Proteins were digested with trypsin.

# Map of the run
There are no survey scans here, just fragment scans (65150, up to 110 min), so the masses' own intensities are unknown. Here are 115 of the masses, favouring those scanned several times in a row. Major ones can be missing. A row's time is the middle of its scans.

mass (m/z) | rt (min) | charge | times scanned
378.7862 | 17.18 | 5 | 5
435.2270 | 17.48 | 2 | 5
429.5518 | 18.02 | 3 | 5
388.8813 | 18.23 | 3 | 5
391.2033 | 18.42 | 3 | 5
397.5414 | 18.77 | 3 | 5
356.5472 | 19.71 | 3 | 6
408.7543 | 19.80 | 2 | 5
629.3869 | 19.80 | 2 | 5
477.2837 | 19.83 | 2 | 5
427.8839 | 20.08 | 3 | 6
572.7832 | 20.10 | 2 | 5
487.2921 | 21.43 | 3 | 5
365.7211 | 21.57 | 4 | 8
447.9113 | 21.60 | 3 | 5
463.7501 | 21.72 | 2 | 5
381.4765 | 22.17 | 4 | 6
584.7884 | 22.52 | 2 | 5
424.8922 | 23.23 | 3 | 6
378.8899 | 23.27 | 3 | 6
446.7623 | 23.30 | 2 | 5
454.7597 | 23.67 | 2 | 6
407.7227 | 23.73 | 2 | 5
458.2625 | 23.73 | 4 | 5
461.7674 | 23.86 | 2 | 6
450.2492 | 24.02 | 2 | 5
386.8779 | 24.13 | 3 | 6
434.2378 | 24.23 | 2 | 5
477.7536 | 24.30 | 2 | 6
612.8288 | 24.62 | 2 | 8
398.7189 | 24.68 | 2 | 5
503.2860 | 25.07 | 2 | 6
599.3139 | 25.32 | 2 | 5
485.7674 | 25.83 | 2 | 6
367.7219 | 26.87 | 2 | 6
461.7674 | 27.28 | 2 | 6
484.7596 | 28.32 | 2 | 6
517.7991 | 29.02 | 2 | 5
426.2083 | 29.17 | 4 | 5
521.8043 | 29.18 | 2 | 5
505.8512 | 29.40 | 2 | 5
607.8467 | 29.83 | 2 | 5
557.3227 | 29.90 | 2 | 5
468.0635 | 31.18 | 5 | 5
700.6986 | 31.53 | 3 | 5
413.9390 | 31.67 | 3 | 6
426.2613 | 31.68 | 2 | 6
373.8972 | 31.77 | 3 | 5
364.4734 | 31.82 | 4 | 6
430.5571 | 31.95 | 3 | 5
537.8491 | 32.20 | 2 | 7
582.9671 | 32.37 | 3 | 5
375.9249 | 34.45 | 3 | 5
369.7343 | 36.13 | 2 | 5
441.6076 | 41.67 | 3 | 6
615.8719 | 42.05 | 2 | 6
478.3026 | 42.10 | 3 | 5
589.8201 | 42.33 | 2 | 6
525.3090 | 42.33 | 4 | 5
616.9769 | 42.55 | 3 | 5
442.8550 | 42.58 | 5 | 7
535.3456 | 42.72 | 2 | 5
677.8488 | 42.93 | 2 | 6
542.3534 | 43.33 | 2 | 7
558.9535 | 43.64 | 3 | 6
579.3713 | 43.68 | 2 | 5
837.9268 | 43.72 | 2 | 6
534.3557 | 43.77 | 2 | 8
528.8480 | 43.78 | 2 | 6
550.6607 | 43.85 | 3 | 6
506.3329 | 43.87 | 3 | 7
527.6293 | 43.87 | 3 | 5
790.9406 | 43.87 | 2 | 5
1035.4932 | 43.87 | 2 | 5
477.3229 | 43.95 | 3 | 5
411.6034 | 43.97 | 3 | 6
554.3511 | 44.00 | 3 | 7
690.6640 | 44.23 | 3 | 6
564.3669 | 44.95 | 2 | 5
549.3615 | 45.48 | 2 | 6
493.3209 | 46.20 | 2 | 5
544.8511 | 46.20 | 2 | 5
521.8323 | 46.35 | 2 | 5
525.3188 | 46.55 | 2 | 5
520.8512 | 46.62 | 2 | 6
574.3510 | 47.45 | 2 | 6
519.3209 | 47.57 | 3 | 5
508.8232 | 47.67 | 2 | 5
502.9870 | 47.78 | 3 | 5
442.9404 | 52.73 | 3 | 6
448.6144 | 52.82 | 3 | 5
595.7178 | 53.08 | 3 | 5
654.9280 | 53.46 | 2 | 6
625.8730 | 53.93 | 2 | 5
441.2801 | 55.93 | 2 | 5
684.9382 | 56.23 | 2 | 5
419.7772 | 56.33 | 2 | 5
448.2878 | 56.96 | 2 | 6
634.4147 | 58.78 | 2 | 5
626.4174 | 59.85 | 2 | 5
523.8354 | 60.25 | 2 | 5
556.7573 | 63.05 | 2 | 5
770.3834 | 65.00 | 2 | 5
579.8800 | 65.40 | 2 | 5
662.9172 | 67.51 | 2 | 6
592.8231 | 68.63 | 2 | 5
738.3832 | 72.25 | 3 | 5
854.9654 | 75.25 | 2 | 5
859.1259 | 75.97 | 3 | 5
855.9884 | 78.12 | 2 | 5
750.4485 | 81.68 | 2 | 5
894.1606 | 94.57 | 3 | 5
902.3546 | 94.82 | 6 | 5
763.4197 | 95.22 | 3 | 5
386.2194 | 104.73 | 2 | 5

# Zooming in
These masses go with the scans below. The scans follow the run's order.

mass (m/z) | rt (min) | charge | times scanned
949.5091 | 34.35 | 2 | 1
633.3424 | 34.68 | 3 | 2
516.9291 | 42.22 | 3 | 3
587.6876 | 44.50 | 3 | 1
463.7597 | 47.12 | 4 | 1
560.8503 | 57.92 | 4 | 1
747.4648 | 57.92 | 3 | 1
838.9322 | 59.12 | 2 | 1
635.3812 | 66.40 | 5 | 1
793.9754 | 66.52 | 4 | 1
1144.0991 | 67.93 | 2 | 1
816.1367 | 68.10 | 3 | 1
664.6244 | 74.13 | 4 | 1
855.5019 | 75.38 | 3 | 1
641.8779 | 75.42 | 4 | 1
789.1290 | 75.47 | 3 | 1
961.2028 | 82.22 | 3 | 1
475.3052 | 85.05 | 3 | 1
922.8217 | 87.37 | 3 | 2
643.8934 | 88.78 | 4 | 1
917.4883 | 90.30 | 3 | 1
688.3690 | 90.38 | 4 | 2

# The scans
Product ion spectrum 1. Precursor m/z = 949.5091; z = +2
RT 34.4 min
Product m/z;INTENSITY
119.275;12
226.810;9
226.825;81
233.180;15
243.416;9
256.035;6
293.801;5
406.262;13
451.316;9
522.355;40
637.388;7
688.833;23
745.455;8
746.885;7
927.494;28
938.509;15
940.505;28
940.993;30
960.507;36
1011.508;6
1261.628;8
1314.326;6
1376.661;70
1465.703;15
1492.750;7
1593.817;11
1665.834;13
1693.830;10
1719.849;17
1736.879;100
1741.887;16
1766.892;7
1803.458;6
Fragment ions: b10 = 1376.661; y2 = 522.355; b6 = 960.507; parent-NH3²⁺ = 940.993; parent-H2O²⁺ = 940.505; b10²⁺ = 688.833; y6 = 938.509; b1 = 406.262; y1 = 451.316; b9 = 1261.628; y11²⁺ = 746.885; y3 = 637.388; y11 = 1492.750
Peptide call: [+304.2071]-TPGREDATEDAK[+304.2071]
Reliability: fairly high

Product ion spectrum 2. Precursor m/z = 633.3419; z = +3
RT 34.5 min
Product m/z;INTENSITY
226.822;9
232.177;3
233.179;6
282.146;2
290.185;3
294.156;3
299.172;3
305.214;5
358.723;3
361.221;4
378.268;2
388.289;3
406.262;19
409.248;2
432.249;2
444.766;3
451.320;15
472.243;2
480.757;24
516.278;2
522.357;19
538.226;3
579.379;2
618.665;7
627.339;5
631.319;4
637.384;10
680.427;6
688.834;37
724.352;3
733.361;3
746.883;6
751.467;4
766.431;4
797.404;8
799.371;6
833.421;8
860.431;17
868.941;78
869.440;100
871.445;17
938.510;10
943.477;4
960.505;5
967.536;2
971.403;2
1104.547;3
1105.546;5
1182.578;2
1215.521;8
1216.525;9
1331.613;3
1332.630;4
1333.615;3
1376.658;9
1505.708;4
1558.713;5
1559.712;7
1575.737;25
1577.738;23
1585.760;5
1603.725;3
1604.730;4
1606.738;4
The same neutral mass as scan 1, at another charge and at about the same time. Recurring here: scan 1's b6, b10, b10²⁺, y1, y2, y3, y6 and y11²⁺.
Fragment ions: b10²⁺ = 688.834; b6²⁺ = 480.757; y2 = 522.357; b1 = 406.262; y1 = 451.320; y6 = 938.510; y3 = 637.384; b10 = 1376.658; y11²⁺ = 746.883; intact tag = 305.214; parent-H2O³⁺ = 627.339; b6 = 960.505; b9²⁺ = 631.319; y4 = 766.431; b6-NH3 = 943.477; b11²⁺ = 724.352; b4²⁺ = 358.723; a1 = 378.268; y8 = 1182.578; b7²⁺ = 516.278; b6-NH3²⁺ = 472.243
Peptide call: [+304.2071]-TPGREDATEDAK[+304.2071]
Reliability: high

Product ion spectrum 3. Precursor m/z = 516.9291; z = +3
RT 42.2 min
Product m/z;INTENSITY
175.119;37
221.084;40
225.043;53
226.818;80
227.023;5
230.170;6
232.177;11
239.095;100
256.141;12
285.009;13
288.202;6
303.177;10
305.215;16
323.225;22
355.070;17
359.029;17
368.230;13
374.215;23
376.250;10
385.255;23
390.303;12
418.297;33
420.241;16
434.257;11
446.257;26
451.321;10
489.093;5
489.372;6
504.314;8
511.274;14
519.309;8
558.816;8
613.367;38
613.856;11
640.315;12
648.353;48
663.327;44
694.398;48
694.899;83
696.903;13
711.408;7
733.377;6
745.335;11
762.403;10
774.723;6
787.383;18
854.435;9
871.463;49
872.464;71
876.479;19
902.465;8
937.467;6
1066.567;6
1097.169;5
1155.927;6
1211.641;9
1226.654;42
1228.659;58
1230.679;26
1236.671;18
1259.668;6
Fragment ions: b3 = 663.327; y1 = 175.119; y4 = 374.215; y7 = 787.383; intact tag = 305.215; y5 = 511.274; y6 = 640.315; y5²⁺ = 256.141; b1 = 434.257; b4 = 762.403; y3 = 303.177
Peptide call: [+304.2071]-ENDVFEHAGAR
Reliability: fairly high

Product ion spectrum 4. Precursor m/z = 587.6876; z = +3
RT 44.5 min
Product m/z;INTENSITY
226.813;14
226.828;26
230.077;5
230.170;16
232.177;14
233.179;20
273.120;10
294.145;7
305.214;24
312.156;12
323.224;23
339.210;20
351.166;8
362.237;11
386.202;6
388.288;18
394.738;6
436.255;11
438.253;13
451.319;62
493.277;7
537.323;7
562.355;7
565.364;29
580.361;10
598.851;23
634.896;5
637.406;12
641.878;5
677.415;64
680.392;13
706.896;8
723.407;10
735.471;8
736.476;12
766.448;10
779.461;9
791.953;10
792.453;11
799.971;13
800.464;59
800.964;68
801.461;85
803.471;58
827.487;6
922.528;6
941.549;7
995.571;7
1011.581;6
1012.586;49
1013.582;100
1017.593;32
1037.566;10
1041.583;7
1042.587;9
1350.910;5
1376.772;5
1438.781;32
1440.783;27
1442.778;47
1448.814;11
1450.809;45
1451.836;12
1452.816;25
Fragment ions: y1 = 451.319; y2 = 565.364; intact tag = 305.214; b6²⁺ = 598.851; y3 = 680.392; b1 = 362.237; y4 = 779.461; b2 = 493.277; y6²⁺ = 634.896
Peptide call: [+304.2071]-GMGK[+304.2071]VDNK[+304.2071]
Reliability: fairly high

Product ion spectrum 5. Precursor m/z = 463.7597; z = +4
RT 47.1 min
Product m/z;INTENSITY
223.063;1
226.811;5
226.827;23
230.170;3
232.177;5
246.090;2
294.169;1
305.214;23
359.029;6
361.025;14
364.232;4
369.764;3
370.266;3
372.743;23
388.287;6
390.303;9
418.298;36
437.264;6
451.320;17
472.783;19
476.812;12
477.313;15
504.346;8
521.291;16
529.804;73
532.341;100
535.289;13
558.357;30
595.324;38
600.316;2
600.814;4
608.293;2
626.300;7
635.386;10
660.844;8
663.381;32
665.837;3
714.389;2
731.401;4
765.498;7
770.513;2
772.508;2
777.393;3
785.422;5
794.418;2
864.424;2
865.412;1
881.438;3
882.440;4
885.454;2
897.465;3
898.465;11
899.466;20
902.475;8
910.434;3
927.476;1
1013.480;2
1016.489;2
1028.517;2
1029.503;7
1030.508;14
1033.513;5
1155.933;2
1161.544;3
Fragment ions: b2 = 532.341; y6²⁺ = 529.804; y7²⁺ = 595.324; b1 = 418.298; b3 = 663.381; y3²⁺ = 372.743; intact tag = 305.214; y5²⁺ = 472.783; y1 = 451.320; y6-NH3²⁺ = 521.291; a3 = 635.386; a1 = 390.303; y8²⁺ = 660.844; a2 = 504.346; y4²⁺ = 437.264; y3-NH3²⁺ = 364.232; b4-NH3 = 777.393; b4 = 794.418; internal NM = 246.090; internal HR = 294.169
Peptide call: [+304.2071]-LNMMNAEHRK[+304.2071]
Reliability: high

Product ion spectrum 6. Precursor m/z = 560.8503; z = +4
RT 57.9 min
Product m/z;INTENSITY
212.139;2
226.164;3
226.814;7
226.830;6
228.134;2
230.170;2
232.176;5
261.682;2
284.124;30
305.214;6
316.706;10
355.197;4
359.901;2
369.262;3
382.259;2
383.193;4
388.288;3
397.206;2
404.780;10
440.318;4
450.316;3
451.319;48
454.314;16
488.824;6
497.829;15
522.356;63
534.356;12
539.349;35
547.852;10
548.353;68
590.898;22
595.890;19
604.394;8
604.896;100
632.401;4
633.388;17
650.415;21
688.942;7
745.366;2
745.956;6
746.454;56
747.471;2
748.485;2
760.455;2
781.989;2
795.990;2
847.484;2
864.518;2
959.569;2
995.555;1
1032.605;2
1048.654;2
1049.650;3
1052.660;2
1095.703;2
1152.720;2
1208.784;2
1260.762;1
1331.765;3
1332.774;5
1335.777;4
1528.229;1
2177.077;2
Fragment ions: b6²⁺ = 604.896; b5²⁺ = 548.353; y2 = 522.356; b9²⁺ = 746.454; y1 = 451.319; b5-H2O²⁺ = 539.349; internal PAD = 284.124; y3 = 650.415; b6-H2O²⁺ = 595.890; y3-NH3 = 633.388; b3²⁺ = 454.314; b4²⁺ = 497.829; b2²⁺ = 404.780; b8²⁺ = 688.942; b4-H2O²⁺ = 488.824; intact tag = 305.214; internal PADV = 383.193; y3-H2O = 632.401; y1²⁺ = 226.164; b1²⁺ = 369.262; internal VQ = 228.134; y2²⁺ = 261.682; b10²⁺ = 795.990; b6 = 1208.784; b5 = 1095.703; internal LPAD = 397.206; y5-NH3 = 847.484; y7 = 1032.605
Peptide call: [+304.2071]-K[+304.2071]AVSTLPADVQAK[+304.2071]
Reliability: high

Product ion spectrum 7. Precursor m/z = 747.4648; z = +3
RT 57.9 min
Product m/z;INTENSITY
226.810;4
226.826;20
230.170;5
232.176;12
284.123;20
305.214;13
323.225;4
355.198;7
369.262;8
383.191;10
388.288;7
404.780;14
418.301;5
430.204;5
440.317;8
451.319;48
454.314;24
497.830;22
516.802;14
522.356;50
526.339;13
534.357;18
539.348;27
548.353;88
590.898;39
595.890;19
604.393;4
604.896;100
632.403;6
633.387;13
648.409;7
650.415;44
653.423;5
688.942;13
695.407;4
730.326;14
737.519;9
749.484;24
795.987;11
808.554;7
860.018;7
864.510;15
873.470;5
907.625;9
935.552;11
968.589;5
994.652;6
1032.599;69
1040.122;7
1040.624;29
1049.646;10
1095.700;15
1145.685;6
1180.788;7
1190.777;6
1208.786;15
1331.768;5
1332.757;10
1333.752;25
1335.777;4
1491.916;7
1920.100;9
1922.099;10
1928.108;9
Same neutral mass as scan 6, in a different charge state and at about the same time. Recurring here: scan 6's b6, b6²⁺, b8²⁺, b10²⁺, y1, y2, y3 and y7.
Fragment ions: b6²⁺ = 604.896; b5²⁺ = 548.353; y7 = 1032.599; y2 = 522.356; y1 = 451.319; y3 = 650.415; b5-H2O²⁺ = 539.348; y10 = 1333.752; y4 = 749.484; b3²⁺ = 454.314; b4²⁺ = 497.830; internal PAD = 284.123; b6-H2O²⁺ = 595.890; y5 = 864.510; b6 = 1208.786; b5 = 1095.700; b2²⁺ = 404.780; y7²⁺ = 516.802; b8²⁺ = 688.942; y3-NH3 = 633.387; intact tag = 305.214; y6 = 935.552; b10²⁺ = 795.987; internal PADV = 383.191; b3 = 907.625; b1 = 737.519; b1²⁺ = 369.262; b2 = 808.554; b11²⁺ = 860.018; a6 = 1180.788; b6-H2O = 1190.777; y8 = 1145.685; y3-H2O = 632.403; b4 = 994.652; b7²⁺ = 653.423
Peptide call: [+304.2071]-K[+304.2071]AVSTLPADVQAK[+304.2071]
Reliability: high

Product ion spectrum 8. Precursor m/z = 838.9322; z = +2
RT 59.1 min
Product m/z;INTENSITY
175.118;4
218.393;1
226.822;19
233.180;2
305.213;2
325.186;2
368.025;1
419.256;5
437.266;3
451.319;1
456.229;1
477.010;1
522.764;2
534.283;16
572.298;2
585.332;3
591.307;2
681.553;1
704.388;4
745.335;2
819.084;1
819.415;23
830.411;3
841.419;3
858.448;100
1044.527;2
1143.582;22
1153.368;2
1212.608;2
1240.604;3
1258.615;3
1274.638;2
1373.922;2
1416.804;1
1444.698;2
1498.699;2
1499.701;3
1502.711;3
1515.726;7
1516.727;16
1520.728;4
Fragment ions: y7 = 858.448; b5 = 819.415; b2 = 534.283; b1 = 419.256; y1 = 175.118; b4 = 704.388; y7-NH3 = 841.419; y11 = 1258.615; parent-NH3²⁺ = 830.411; y11-H2O = 1240.604; b7 = 1044.527; b3 = 591.307; y10²⁺ = 572.298; internal PQV = 325.186; b9 = 1274.638; intact tag = 305.213; internal PQVM = 456.229
Peptide call: [+304.2071]-NN[+0.9840]GIDPQVMVER
Reliability: high

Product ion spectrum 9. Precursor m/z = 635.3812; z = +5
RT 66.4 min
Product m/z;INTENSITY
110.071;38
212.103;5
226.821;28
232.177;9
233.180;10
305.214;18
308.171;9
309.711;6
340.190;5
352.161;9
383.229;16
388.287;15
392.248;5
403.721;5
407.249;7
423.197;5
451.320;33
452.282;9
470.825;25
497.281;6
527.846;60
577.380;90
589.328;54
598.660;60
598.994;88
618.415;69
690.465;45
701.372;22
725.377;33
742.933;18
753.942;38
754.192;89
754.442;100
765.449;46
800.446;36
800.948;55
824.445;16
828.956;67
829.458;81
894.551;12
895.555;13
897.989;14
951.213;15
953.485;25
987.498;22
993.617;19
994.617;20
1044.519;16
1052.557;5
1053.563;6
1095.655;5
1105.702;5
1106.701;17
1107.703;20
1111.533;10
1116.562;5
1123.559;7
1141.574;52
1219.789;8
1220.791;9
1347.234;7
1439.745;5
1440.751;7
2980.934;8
Fragment ions: y5²⁺ = 577.380; b11³⁺ iso1 = 598.994; b10²⁺ iso1 = 829.458; b10²⁺ = 828.956; y4²⁺ = 527.846; b11³⁺ = 598.660; b9²⁺ iso1 = 800.948; y7²⁺ = 690.465; immonium H = 110.071; b9²⁺ = 800.446; b4 = 725.377; y1 = 451.320; y3²⁺ = 470.825; b6 = 953.485; b8²⁺ = 742.933; intact tag = 305.214; b5 = 824.445; b1 = 452.282; internal GHL = 308.171; b7 iso1 = 1053.563; internal DGHL = 423.197; b7 = 1052.557
Peptide call: [+304.2071]-FDGTVEVK[+304.2071]DGHLIVNGK[+304.2071]K[+304.2071]
Reliability: high
Further peaks fit a co-eluting peptide: [+304.2071]-SILM[+15.9949]PGGGTAFGPQPR (3+, m/z 636.01): y4 = 497.281; b3 = 618.415; y6 = 701.372; b4 = 765.449; y10 = 987.498; y11 = 1044.519; y12 = 1141.574

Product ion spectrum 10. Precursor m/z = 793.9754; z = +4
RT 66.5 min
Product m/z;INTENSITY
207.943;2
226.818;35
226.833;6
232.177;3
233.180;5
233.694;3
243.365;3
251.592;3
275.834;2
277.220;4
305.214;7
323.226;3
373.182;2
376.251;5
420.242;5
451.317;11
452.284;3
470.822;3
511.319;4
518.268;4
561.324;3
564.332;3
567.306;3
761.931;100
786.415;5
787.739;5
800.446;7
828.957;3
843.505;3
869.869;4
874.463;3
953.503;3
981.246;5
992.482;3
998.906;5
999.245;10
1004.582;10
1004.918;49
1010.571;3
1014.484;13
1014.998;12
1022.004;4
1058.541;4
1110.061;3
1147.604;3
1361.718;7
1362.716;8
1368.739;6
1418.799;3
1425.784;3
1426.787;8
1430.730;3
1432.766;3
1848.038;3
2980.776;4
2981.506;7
The same neutral mass as scan 9, at another charge and at about the same time. Shared peaks include that scan's b1, b6, b9²⁺, b10²⁺, y1 and y3²⁺.
Fragment ions: y1 = 451.317; intact tag = 305.214; b9²⁺ = 800.446; b6 = 953.503; b10²⁺ = 828.957; b1 = 452.284; b13²⁺ = 1010.571; y3²⁺ = 470.822; b2 = 567.306
Peptide call: [+304.2071]-FDGTVEVK[+304.2071]DGHLIVNGK[+304.2071]K[+304.2071]
Reliability: fairly high

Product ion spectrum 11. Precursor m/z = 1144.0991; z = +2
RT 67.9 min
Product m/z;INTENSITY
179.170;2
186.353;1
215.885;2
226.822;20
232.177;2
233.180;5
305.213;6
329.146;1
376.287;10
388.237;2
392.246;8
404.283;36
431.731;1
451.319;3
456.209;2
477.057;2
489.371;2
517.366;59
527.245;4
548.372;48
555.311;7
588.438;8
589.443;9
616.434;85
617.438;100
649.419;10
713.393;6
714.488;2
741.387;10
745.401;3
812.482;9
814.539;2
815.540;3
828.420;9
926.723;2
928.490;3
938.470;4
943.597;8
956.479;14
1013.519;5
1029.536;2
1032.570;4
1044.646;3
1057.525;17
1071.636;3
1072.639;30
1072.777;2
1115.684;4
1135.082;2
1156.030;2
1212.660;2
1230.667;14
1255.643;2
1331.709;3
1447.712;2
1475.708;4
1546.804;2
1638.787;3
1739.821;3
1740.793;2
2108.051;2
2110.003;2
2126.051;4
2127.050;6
Fragment ions: y2 = 548.372; b6 = 1057.525; y8 = 1230.667; b5 = 956.479; y3 = 649.419; b3 = 741.387; b4 = 828.420; y4 = 812.482; b1 = 392.246; b2 = 555.311; intact tag = 305.213; a3 = 713.393; b5-H2O = 938.470; b10 = 1475.708; y6 = 1032.570; b11 = 1638.787; y1 = 451.319; b12 = 1739.821; y9 = 1331.709; a6 = 1029.536; y11 = 1546.804; a10 = 1447.712; y8-H2O = 1212.660; parent-H2O²⁺ = 1135.082
Peptide call: [+304.2071]-SYWSQTPTGYYTPK[+304.2071]
Reliability: high

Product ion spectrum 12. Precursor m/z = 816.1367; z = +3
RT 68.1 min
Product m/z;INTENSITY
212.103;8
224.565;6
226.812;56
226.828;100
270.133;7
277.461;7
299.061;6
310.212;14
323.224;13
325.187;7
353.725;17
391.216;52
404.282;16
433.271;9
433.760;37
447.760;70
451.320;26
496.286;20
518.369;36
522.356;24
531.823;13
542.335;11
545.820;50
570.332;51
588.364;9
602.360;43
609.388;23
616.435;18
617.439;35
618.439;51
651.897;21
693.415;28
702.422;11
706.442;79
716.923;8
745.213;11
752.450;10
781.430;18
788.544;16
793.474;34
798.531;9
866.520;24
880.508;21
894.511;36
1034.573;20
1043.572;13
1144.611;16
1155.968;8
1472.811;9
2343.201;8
Fragment ions: y4 = 706.442; b5²⁺ = 447.760; b4²⁺ = 391.216; b2 = 570.332; b7²⁺ = 545.820; b8²⁺ = 602.360; b5 = 894.511; y5 = 793.474; b10-H2O²⁺ = 693.415; y1 = 451.320; y2 = 522.356; a5 = 866.520; y3 = 609.388; b9²⁺ = 651.897; y6 = 880.508; b6²⁺ = 496.286; b4 = 781.430; y4²⁺ = 353.725; y8 = 1144.611; internal IPV = 310.212; y7 = 1043.572; b10²⁺ = 702.422; a2 = 542.335; b1 = 433.271; internal PN = 212.103; b3-H2O²⁺ = 325.187
Peptide call: [+304.2071]-QHPNIPVLVTYSSPSAK[+304.2071]
Reliability: high

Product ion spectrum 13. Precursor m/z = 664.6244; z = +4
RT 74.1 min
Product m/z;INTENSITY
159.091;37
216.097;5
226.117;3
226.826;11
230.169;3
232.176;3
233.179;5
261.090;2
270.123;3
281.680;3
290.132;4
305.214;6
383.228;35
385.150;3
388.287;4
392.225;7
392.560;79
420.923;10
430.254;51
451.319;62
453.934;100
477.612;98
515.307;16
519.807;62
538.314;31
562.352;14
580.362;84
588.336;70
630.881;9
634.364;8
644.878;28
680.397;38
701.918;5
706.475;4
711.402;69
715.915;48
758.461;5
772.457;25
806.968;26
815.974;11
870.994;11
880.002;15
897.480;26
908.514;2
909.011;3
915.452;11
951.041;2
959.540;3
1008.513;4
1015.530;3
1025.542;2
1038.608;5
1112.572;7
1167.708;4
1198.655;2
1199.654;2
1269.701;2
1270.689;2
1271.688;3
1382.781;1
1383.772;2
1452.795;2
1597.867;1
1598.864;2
Fragment ions: b7³⁺ = 453.934; b8³⁺ = 477.612; y2 = 580.362; b5³⁺ = 392.560; b5²⁺ = 588.336; y3 = 711.402; y1 = 451.319; b4²⁺ = 519.807; b6³⁺ = 430.254; b8²⁺ = 715.915; b7²⁺ = 680.397; immonium W = 159.091; b6²⁺ = 644.878; b10-H2O²⁺ = 806.968; y4 = 897.480; b9²⁺ = 772.457; b9³⁺ = 515.307; b11²⁺ = 880.002; y2-H2O = 562.352; b11-H2O²⁺ = 870.994; b10²⁺ = 815.974; y6 = 1112.572; intact tag = 305.214; internal SQ = 216.097; b4 = 1038.608; y5-NH3 = 1008.513; y2-H2O²⁺ = 281.680; internal ME = 261.090; y5 = 1025.542
Peptide call: [+304.2071]-GEK[+304.2071]DHLAALSQWMEK[+304.2071]
Reliability: high

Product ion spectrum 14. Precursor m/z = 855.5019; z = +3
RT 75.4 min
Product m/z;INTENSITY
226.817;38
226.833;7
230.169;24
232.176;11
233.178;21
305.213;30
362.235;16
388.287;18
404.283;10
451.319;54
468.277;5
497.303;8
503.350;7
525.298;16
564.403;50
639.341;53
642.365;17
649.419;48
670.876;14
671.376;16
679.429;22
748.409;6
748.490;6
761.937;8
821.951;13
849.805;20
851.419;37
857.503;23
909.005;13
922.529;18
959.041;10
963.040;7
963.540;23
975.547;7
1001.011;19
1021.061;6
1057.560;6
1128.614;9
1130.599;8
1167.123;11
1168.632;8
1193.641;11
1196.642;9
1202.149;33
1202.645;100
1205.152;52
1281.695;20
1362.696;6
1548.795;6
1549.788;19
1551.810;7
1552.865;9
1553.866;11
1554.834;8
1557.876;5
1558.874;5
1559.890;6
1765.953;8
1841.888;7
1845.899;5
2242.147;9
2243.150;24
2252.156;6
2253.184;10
Fragment ions: y1 = 451.319; y3 = 649.419; intact tag = 305.213; b11²⁺ = 909.005; b1 = 404.283; b9²⁺ = 761.937; b7 = 975.547; b2 = 503.350; y4 = 748.490
Peptide call: [+304.2071]-VVNATADK[+304.2071]DFFVPTK[+304.2071]
Reliability: fairly high
Further peaks fit a co-eluting peptide: [+304.2071]-GYNPDK[+304.2071]GPGFGWDLK[+304.2071] (3+, m/z 855.14): b2 = 525.298; y2 = 564.403; b3 = 639.341; y3 = 679.429; b5 = 851.419; y5 = 922.529

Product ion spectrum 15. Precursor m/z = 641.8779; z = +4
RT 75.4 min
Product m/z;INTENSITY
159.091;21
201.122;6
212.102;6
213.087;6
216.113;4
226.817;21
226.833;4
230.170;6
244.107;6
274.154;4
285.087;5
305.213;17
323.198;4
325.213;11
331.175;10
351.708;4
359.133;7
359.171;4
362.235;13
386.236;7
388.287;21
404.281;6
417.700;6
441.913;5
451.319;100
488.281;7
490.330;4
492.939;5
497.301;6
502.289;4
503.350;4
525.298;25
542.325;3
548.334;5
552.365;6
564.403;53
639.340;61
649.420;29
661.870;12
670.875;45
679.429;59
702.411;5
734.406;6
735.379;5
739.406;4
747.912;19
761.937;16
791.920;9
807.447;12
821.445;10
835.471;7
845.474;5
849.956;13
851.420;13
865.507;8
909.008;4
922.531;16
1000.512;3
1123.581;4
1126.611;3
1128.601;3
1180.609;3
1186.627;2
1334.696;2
Same neutral mass as scan 14, at another charge and at about the same time. The peaks in common include scan 14's b1, b2, b9²⁺, b11²⁺, y1 and y3.
Fragment ions: y1 = 451.319; y3 = 649.420; intact tag = 305.213; b9²⁺ = 761.937; y3²⁺ = 325.213; b10²⁺ = 835.471; b1 = 404.281; y2 = 552.365; b11²⁺ = 909.008; b2 = 503.350
Peptide call: [+304.2071]-VVNATADK[+304.2071]DFFVPTK[+304.2071]
Reliability: high

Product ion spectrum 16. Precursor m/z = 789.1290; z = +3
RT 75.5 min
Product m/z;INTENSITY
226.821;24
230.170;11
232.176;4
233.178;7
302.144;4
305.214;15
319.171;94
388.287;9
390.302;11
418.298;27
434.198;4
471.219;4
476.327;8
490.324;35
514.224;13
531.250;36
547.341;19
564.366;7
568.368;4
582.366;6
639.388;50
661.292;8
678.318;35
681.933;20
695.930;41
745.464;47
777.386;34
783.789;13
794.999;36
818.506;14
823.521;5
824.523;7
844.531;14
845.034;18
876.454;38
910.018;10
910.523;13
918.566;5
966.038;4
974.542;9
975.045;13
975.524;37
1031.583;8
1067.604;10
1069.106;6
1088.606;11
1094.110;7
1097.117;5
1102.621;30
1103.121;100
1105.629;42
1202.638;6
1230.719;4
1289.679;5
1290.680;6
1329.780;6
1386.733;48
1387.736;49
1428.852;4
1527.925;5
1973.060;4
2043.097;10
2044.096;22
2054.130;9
Fragment ions: y3 = 319.171; b6²⁺ = 639.388; y13 iso1 = 1387.736; y13 = 1386.733; b8²⁺ = 745.464; b7²⁺ = 695.930; y8 = 876.454; y9 = 975.524; b9²⁺ = 794.999; y5 = 531.250; b3²⁺ = 490.324; y6 = 678.318; y7 = 777.386; b1 = 418.298; b2 = 547.341; b10²⁺ iso1 = 845.034; intact tag = 305.214; b10²⁺ = 844.531; y15²⁺ iso1 = 975.045; y14²⁺ iso1 = 910.523; y5-NH3 = 514.224; a1 = 390.302; y10 = 1088.606; y14²⁺ = 910.018; y15²⁺ = 974.542; y6-NH3 = 661.292; y11 = 1202.638; b5²⁺ = 582.366; y12 iso1 = 1290.680; y12 = 1289.679; y3-NH3 = 302.144; y4 = 434.198
Peptide call: [+304.2071]-IEK[+304.2071]PSNIVVVFPDSGR
Reliability: high

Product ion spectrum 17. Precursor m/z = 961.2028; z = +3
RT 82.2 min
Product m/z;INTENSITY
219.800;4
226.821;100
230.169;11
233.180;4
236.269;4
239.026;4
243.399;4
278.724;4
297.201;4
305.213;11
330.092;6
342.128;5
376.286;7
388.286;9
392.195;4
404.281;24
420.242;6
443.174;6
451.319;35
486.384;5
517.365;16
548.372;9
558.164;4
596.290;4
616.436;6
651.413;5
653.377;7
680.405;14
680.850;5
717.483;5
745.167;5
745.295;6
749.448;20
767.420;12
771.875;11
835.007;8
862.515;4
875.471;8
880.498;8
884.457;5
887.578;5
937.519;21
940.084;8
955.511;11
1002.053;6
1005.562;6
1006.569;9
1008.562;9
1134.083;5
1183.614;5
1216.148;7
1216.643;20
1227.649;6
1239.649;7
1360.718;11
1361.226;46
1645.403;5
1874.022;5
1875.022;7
Fragment ions: y1 = 451.319; b1 = 404.281; y6 = 937.519; b20²⁺ iso1 = 1216.643; b11²⁺ = 749.448; b2 = 517.365; y4 = 767.420; parent-NH3³⁺ = 955.511; intact tag = 305.213; y7 = 1008.562; y5 = 880.498; y3 = 653.377; b20²⁺ = 1216.148; b14 iso1 = 1875.022; a1 = 376.286; y20²⁺ = 1239.649; b3 = 616.436; b14 = 1874.022; internal PED = 342.128; b4 = 717.483; b6 = 887.578
Peptide call: [+304.2071]-VIVTGLIRPEDFNDAGINSDK[+304.2071]
Reliability: high

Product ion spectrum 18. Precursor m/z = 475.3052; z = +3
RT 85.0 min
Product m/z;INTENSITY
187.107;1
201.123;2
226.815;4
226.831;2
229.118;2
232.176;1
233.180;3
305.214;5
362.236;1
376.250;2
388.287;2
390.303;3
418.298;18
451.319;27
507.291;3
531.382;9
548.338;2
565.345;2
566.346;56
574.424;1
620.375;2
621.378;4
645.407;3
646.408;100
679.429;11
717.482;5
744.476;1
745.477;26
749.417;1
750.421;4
Fragment ions: b3 = 646.408; y2 = 566.346; y1 = 451.319; b4 = 745.477; b1 = 418.298; y3 = 679.429; b2 = 531.382; intact tag = 305.214; a4 = 717.482; a1 = 390.303; internal LD = 229.118; y2-H2O = 548.338; internal LD-CO = 201.123
Peptide call: [+304.2071]-LLDVLDK[+304.2071]
Reliability: high

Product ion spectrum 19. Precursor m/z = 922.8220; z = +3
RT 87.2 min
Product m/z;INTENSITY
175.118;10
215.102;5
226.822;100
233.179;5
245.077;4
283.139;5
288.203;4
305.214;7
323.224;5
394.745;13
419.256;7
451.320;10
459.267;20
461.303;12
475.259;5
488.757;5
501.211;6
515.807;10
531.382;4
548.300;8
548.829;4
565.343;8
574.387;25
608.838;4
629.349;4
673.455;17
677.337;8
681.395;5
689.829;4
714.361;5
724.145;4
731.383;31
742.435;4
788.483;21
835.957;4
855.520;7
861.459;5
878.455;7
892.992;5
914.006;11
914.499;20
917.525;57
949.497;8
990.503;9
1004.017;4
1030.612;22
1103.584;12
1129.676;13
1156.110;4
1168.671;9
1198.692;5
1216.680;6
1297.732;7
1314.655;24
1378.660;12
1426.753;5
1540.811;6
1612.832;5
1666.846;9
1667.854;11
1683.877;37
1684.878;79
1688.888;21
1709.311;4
Fragment ions: b6 = 917.525; y6 = 731.383; b3 = 574.387; y12-CH4SO = 1314.655; b7 = 1030.612; b5 = 788.483; b4 = 673.455; b8 = 1129.676; y12 = 1378.660; b2 = 461.303; y1 = 175.118; y8 = 949.497; intact tag = 305.214; y7 = 878.455; internal PNAM[+15.9949]A = 501.211; internal APN = 283.139; b9-H2O = 1198.692; y6-NH3 = 714.361; y2 = 288.203; y12²⁺ = 689.829
Peptide call: [+304.2071]-GVIVDELVSTAPNAM[+15.9949]AFPSMQIR
Reliability: high

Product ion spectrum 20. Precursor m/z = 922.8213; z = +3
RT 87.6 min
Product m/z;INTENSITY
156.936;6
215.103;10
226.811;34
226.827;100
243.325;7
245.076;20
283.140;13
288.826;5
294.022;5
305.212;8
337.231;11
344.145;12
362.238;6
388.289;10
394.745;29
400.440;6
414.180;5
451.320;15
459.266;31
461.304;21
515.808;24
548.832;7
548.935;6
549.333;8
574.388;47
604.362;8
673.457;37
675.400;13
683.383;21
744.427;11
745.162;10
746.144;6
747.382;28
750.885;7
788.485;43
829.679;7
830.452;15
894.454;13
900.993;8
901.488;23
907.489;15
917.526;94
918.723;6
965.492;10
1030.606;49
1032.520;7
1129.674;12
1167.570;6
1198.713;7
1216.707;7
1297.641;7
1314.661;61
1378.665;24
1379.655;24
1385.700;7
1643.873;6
Same precursor as scan 19 and at about the same time. A modification may sit on another residue here, which would move the fragments between the two sites. Shared peaks include that scan's b2, b3, b4, b5, b6, b7, b8 and y12.
Fragment ions: b6 = 917.526; y12-CH4SO = 1314.661; b7 = 1030.606; b3 = 574.388; b5 = 788.485; b4 = 673.457; y6 = 747.382; y12 = 1378.665; y8-CH4SO = 901.488; y6-CH4SO = 683.383; b2 = 461.304; y7-CH4SO = 830.452; internal APN = 283.140; y7 = 894.454; b8 = 1129.674; internal VDE = 344.145; y8 = 965.492; intact tag = 305.212; b9 = 1216.707; y13-CH4SO = 1385.700; b9-H2O = 1198.713; y10 = 1167.570; b1 = 362.238; internal PNAM = 414.180
Peptide call: [+304.2071]-GVIVDELVSTAPNAMAFPSM[+15.9949]QIR
Reliability: high

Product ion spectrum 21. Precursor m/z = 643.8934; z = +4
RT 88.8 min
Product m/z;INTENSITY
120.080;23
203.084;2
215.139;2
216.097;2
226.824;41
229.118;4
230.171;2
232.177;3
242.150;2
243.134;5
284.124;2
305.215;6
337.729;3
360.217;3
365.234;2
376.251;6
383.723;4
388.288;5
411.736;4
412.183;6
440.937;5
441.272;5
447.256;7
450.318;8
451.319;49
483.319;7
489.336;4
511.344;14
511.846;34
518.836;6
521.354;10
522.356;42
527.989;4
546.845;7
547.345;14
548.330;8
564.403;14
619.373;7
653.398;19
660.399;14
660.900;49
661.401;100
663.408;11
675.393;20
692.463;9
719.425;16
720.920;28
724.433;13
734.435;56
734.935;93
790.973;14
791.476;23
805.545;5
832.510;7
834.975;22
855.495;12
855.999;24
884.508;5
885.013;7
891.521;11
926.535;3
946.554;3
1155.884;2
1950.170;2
Fragment ions: y1 = 451.319; b8²⁺ = 720.920; immonium F = 120.080; b10²⁺ = 834.975; b4 = 675.393; y2 = 564.403; b7²⁺ = 663.408; y3 = 692.463; b11²⁺ iso1 = 885.013; internal AK[+304.2071]D = 619.373; b1 = 376.251; intact tag = 305.215; b11²⁺ = 884.508; internal VEVL = 441.272; y4 = 805.545; b2 = 489.336
Peptide call: [+304.2071]-ALADFAK[+304.2071]DVEVLQIK[+304.2071]
Reliability: high

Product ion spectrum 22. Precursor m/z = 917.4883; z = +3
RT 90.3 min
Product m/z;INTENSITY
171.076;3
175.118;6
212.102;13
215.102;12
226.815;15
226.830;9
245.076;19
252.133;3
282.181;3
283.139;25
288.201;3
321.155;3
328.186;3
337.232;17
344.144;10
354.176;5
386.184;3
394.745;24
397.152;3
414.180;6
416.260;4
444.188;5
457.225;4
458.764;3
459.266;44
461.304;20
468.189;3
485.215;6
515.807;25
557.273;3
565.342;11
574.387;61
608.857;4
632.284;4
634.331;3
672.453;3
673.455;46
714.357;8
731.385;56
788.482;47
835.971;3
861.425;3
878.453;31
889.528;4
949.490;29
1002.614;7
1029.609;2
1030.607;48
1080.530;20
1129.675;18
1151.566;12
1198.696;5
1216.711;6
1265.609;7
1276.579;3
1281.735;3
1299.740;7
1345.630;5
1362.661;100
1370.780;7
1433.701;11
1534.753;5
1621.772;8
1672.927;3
Relative to scan 20, this peptide measures about 16.00 Da lighter. The peaks in common include scan 20's b2, b3, b4, b5, b7, b8 and b9. Shifted by that mass: that scan's y6 to 731.385, y7 to 878.453, y8 to 949.490, y10 to 1151.566, y12 to 1362.661.
Fragment ions: y12 = 1362.661; b3 = 574.387; y6 = 731.385; b7 = 1030.607; b5 = 788.482; b4 = 673.455; y7 = 878.453; y8 = 949.490; internal APN = 283.139; b2 = 461.304; y9 = 1080.530; internal DE = 245.076; b8 = 1129.675; internal PN = 212.102; internal VD = 215.102; y10 = 1151.566; y13 = 1433.701; internal VDE = 344.144; y6-NH3 = 714.357; y15 = 1621.772; y11 = 1265.609; b11-H2O = 1370.780; b10-H2O = 1299.740; a7 = 1002.614; y1 = 175.118; internal PNAMA = 485.215; internal PNAM = 414.180; b9 = 1216.711; internal APNA = 354.176; y12-NH3 = 1345.630; y14 = 1534.753; internal PSMQ = 444.188; b9-H2O = 1198.696; internal IVDE = 457.225; y3 = 416.260; internal PNAMAF = 632.284; y5 = 634.331; y7-NH3 = 861.425; internal IVD = 328.186; y2 = 288.201; internal PSMQI = 557.273
Peptide call: [+304.2071]-GVIVDELVSTAPNAMAFPSMQIR
Reliability: high

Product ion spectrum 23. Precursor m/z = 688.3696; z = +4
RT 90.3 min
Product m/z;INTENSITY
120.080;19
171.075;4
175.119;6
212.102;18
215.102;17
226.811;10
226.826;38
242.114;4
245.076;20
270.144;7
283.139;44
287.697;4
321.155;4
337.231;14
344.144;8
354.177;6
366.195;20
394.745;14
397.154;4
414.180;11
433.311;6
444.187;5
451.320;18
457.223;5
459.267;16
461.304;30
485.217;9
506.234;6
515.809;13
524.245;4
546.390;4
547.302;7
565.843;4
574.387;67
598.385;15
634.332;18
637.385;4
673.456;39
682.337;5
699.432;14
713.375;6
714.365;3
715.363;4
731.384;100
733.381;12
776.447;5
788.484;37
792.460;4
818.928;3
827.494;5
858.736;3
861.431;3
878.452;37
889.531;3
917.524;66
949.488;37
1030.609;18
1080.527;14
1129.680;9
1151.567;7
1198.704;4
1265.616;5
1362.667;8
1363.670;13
Same neutral mass as scan 22, in a different charge state and at about the same time. Shared peaks include that scan's y5, y6, y7, y8, y9, y10, y11 and y12.
Fragment ions: y6 = 731.384; b3 = 574.387; b6 = 917.524; internal APN = 283.139; b4 = 673.456; y8 = 949.488; y7 = 878.452; b5 = 788.484; b2 = 461.304; internal DE = 245.076; y6²⁺ = 366.195; immonium F = 120.080; internal PN = 212.102; b7 = 1030.609; y5 = 634.332; internal VD = 215.102; y9 = 1080.527; y12 iso1 = 1363.670; internal PNAM = 414.180; b8 = 1129.680; internal PNAMA = 485.217; y12 = 1362.667; internal VDE = 344.144; y10 = 1151.567; y4 = 547.302; internal TAP = 270.144; internal APNA = 354.177; y1 = 175.119; y6-H2O = 713.375; a2 = 433.311; y11 = 1265.616; internal PSMQ = 444.187; a3 = 546.390; b9-H2O = 1198.704; y6-NH3 = 714.365; y7-NH3 = 861.431; a6 = 889.531
Peptide call: [+304.2071]-GVIVDELVSTAPNAMAFPSMQIR
Reliability: high

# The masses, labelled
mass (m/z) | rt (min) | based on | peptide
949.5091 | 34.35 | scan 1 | [+304.2071]-TPGREDATEDAK[+304.2071]
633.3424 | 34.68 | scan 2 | [+304.2071]-TPGREDATEDAK[+304.2071]
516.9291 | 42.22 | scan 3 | [+304.2071]-ENDVFEHAGAR
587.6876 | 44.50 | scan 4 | [+304.2071]-GMGK[+304.2071]VDNK[+304.2071]
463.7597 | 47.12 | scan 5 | [+304.2071]-LNMMNAEHRK[+304.2071]
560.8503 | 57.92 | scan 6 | [+304.2071]-K[+304.2071]AVSTLPADVQAK[+304.2071]
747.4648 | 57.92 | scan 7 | [+304.2071]-K[+304.2071]AVSTLPADVQAK[+304.2071]
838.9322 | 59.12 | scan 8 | [+304.2071]-NN[+0.9840]GIDPQVMVER
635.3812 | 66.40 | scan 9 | [+304.2071]-FDGTVEVK[+304.2071]DGHLIVNGK[+304.2071]K[+304.2071]
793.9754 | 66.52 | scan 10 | [+304.2071]-FDGTVEVK[+304.2071]DGHLIVNGK[+304.2071]K[+304.2071]
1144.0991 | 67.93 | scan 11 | [+304.2071]-SYWSQTPTGYYTPK[+304.2071]
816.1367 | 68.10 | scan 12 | [+304.2071]-QHPNIPVLVTYSSPSAK[+304.2071]
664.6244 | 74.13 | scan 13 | [+304.2071]-GEK[+304.2071]DHLAALSQWMEK[+304.2071]
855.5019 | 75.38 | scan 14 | [+304.2071]-VVNATADK[+304.2071]DFFVPTK[+304.2071]
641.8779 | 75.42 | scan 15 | [+304.2071]-VVNATADK[+304.2071]DFFVPTK[+304.2071]
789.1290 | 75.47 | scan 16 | [+304.2071]-IEK[+304.2071]PSNIVVVFPDSGR
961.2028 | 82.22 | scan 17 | [+304.2071]-VIVTGLIRPEDFNDAGINSDK[+304.2071]
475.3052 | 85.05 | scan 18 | [+304.2071]-LLDVLDK[+304.2071]
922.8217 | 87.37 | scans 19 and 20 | [+304.2071]-GVIVDELVSTAPNAM[+15.9949]AFPSMQIR
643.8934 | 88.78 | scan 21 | [+304.2071]-ALADFAK[+304.2071]DVEVLQIK[+304.2071]
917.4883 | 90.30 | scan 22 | [+304.2071]-GVIVDELVSTAPNAMAFPSMQIR
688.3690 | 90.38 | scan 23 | [+304.2071]-GVIVDELVSTAPNAMAFPSMQIR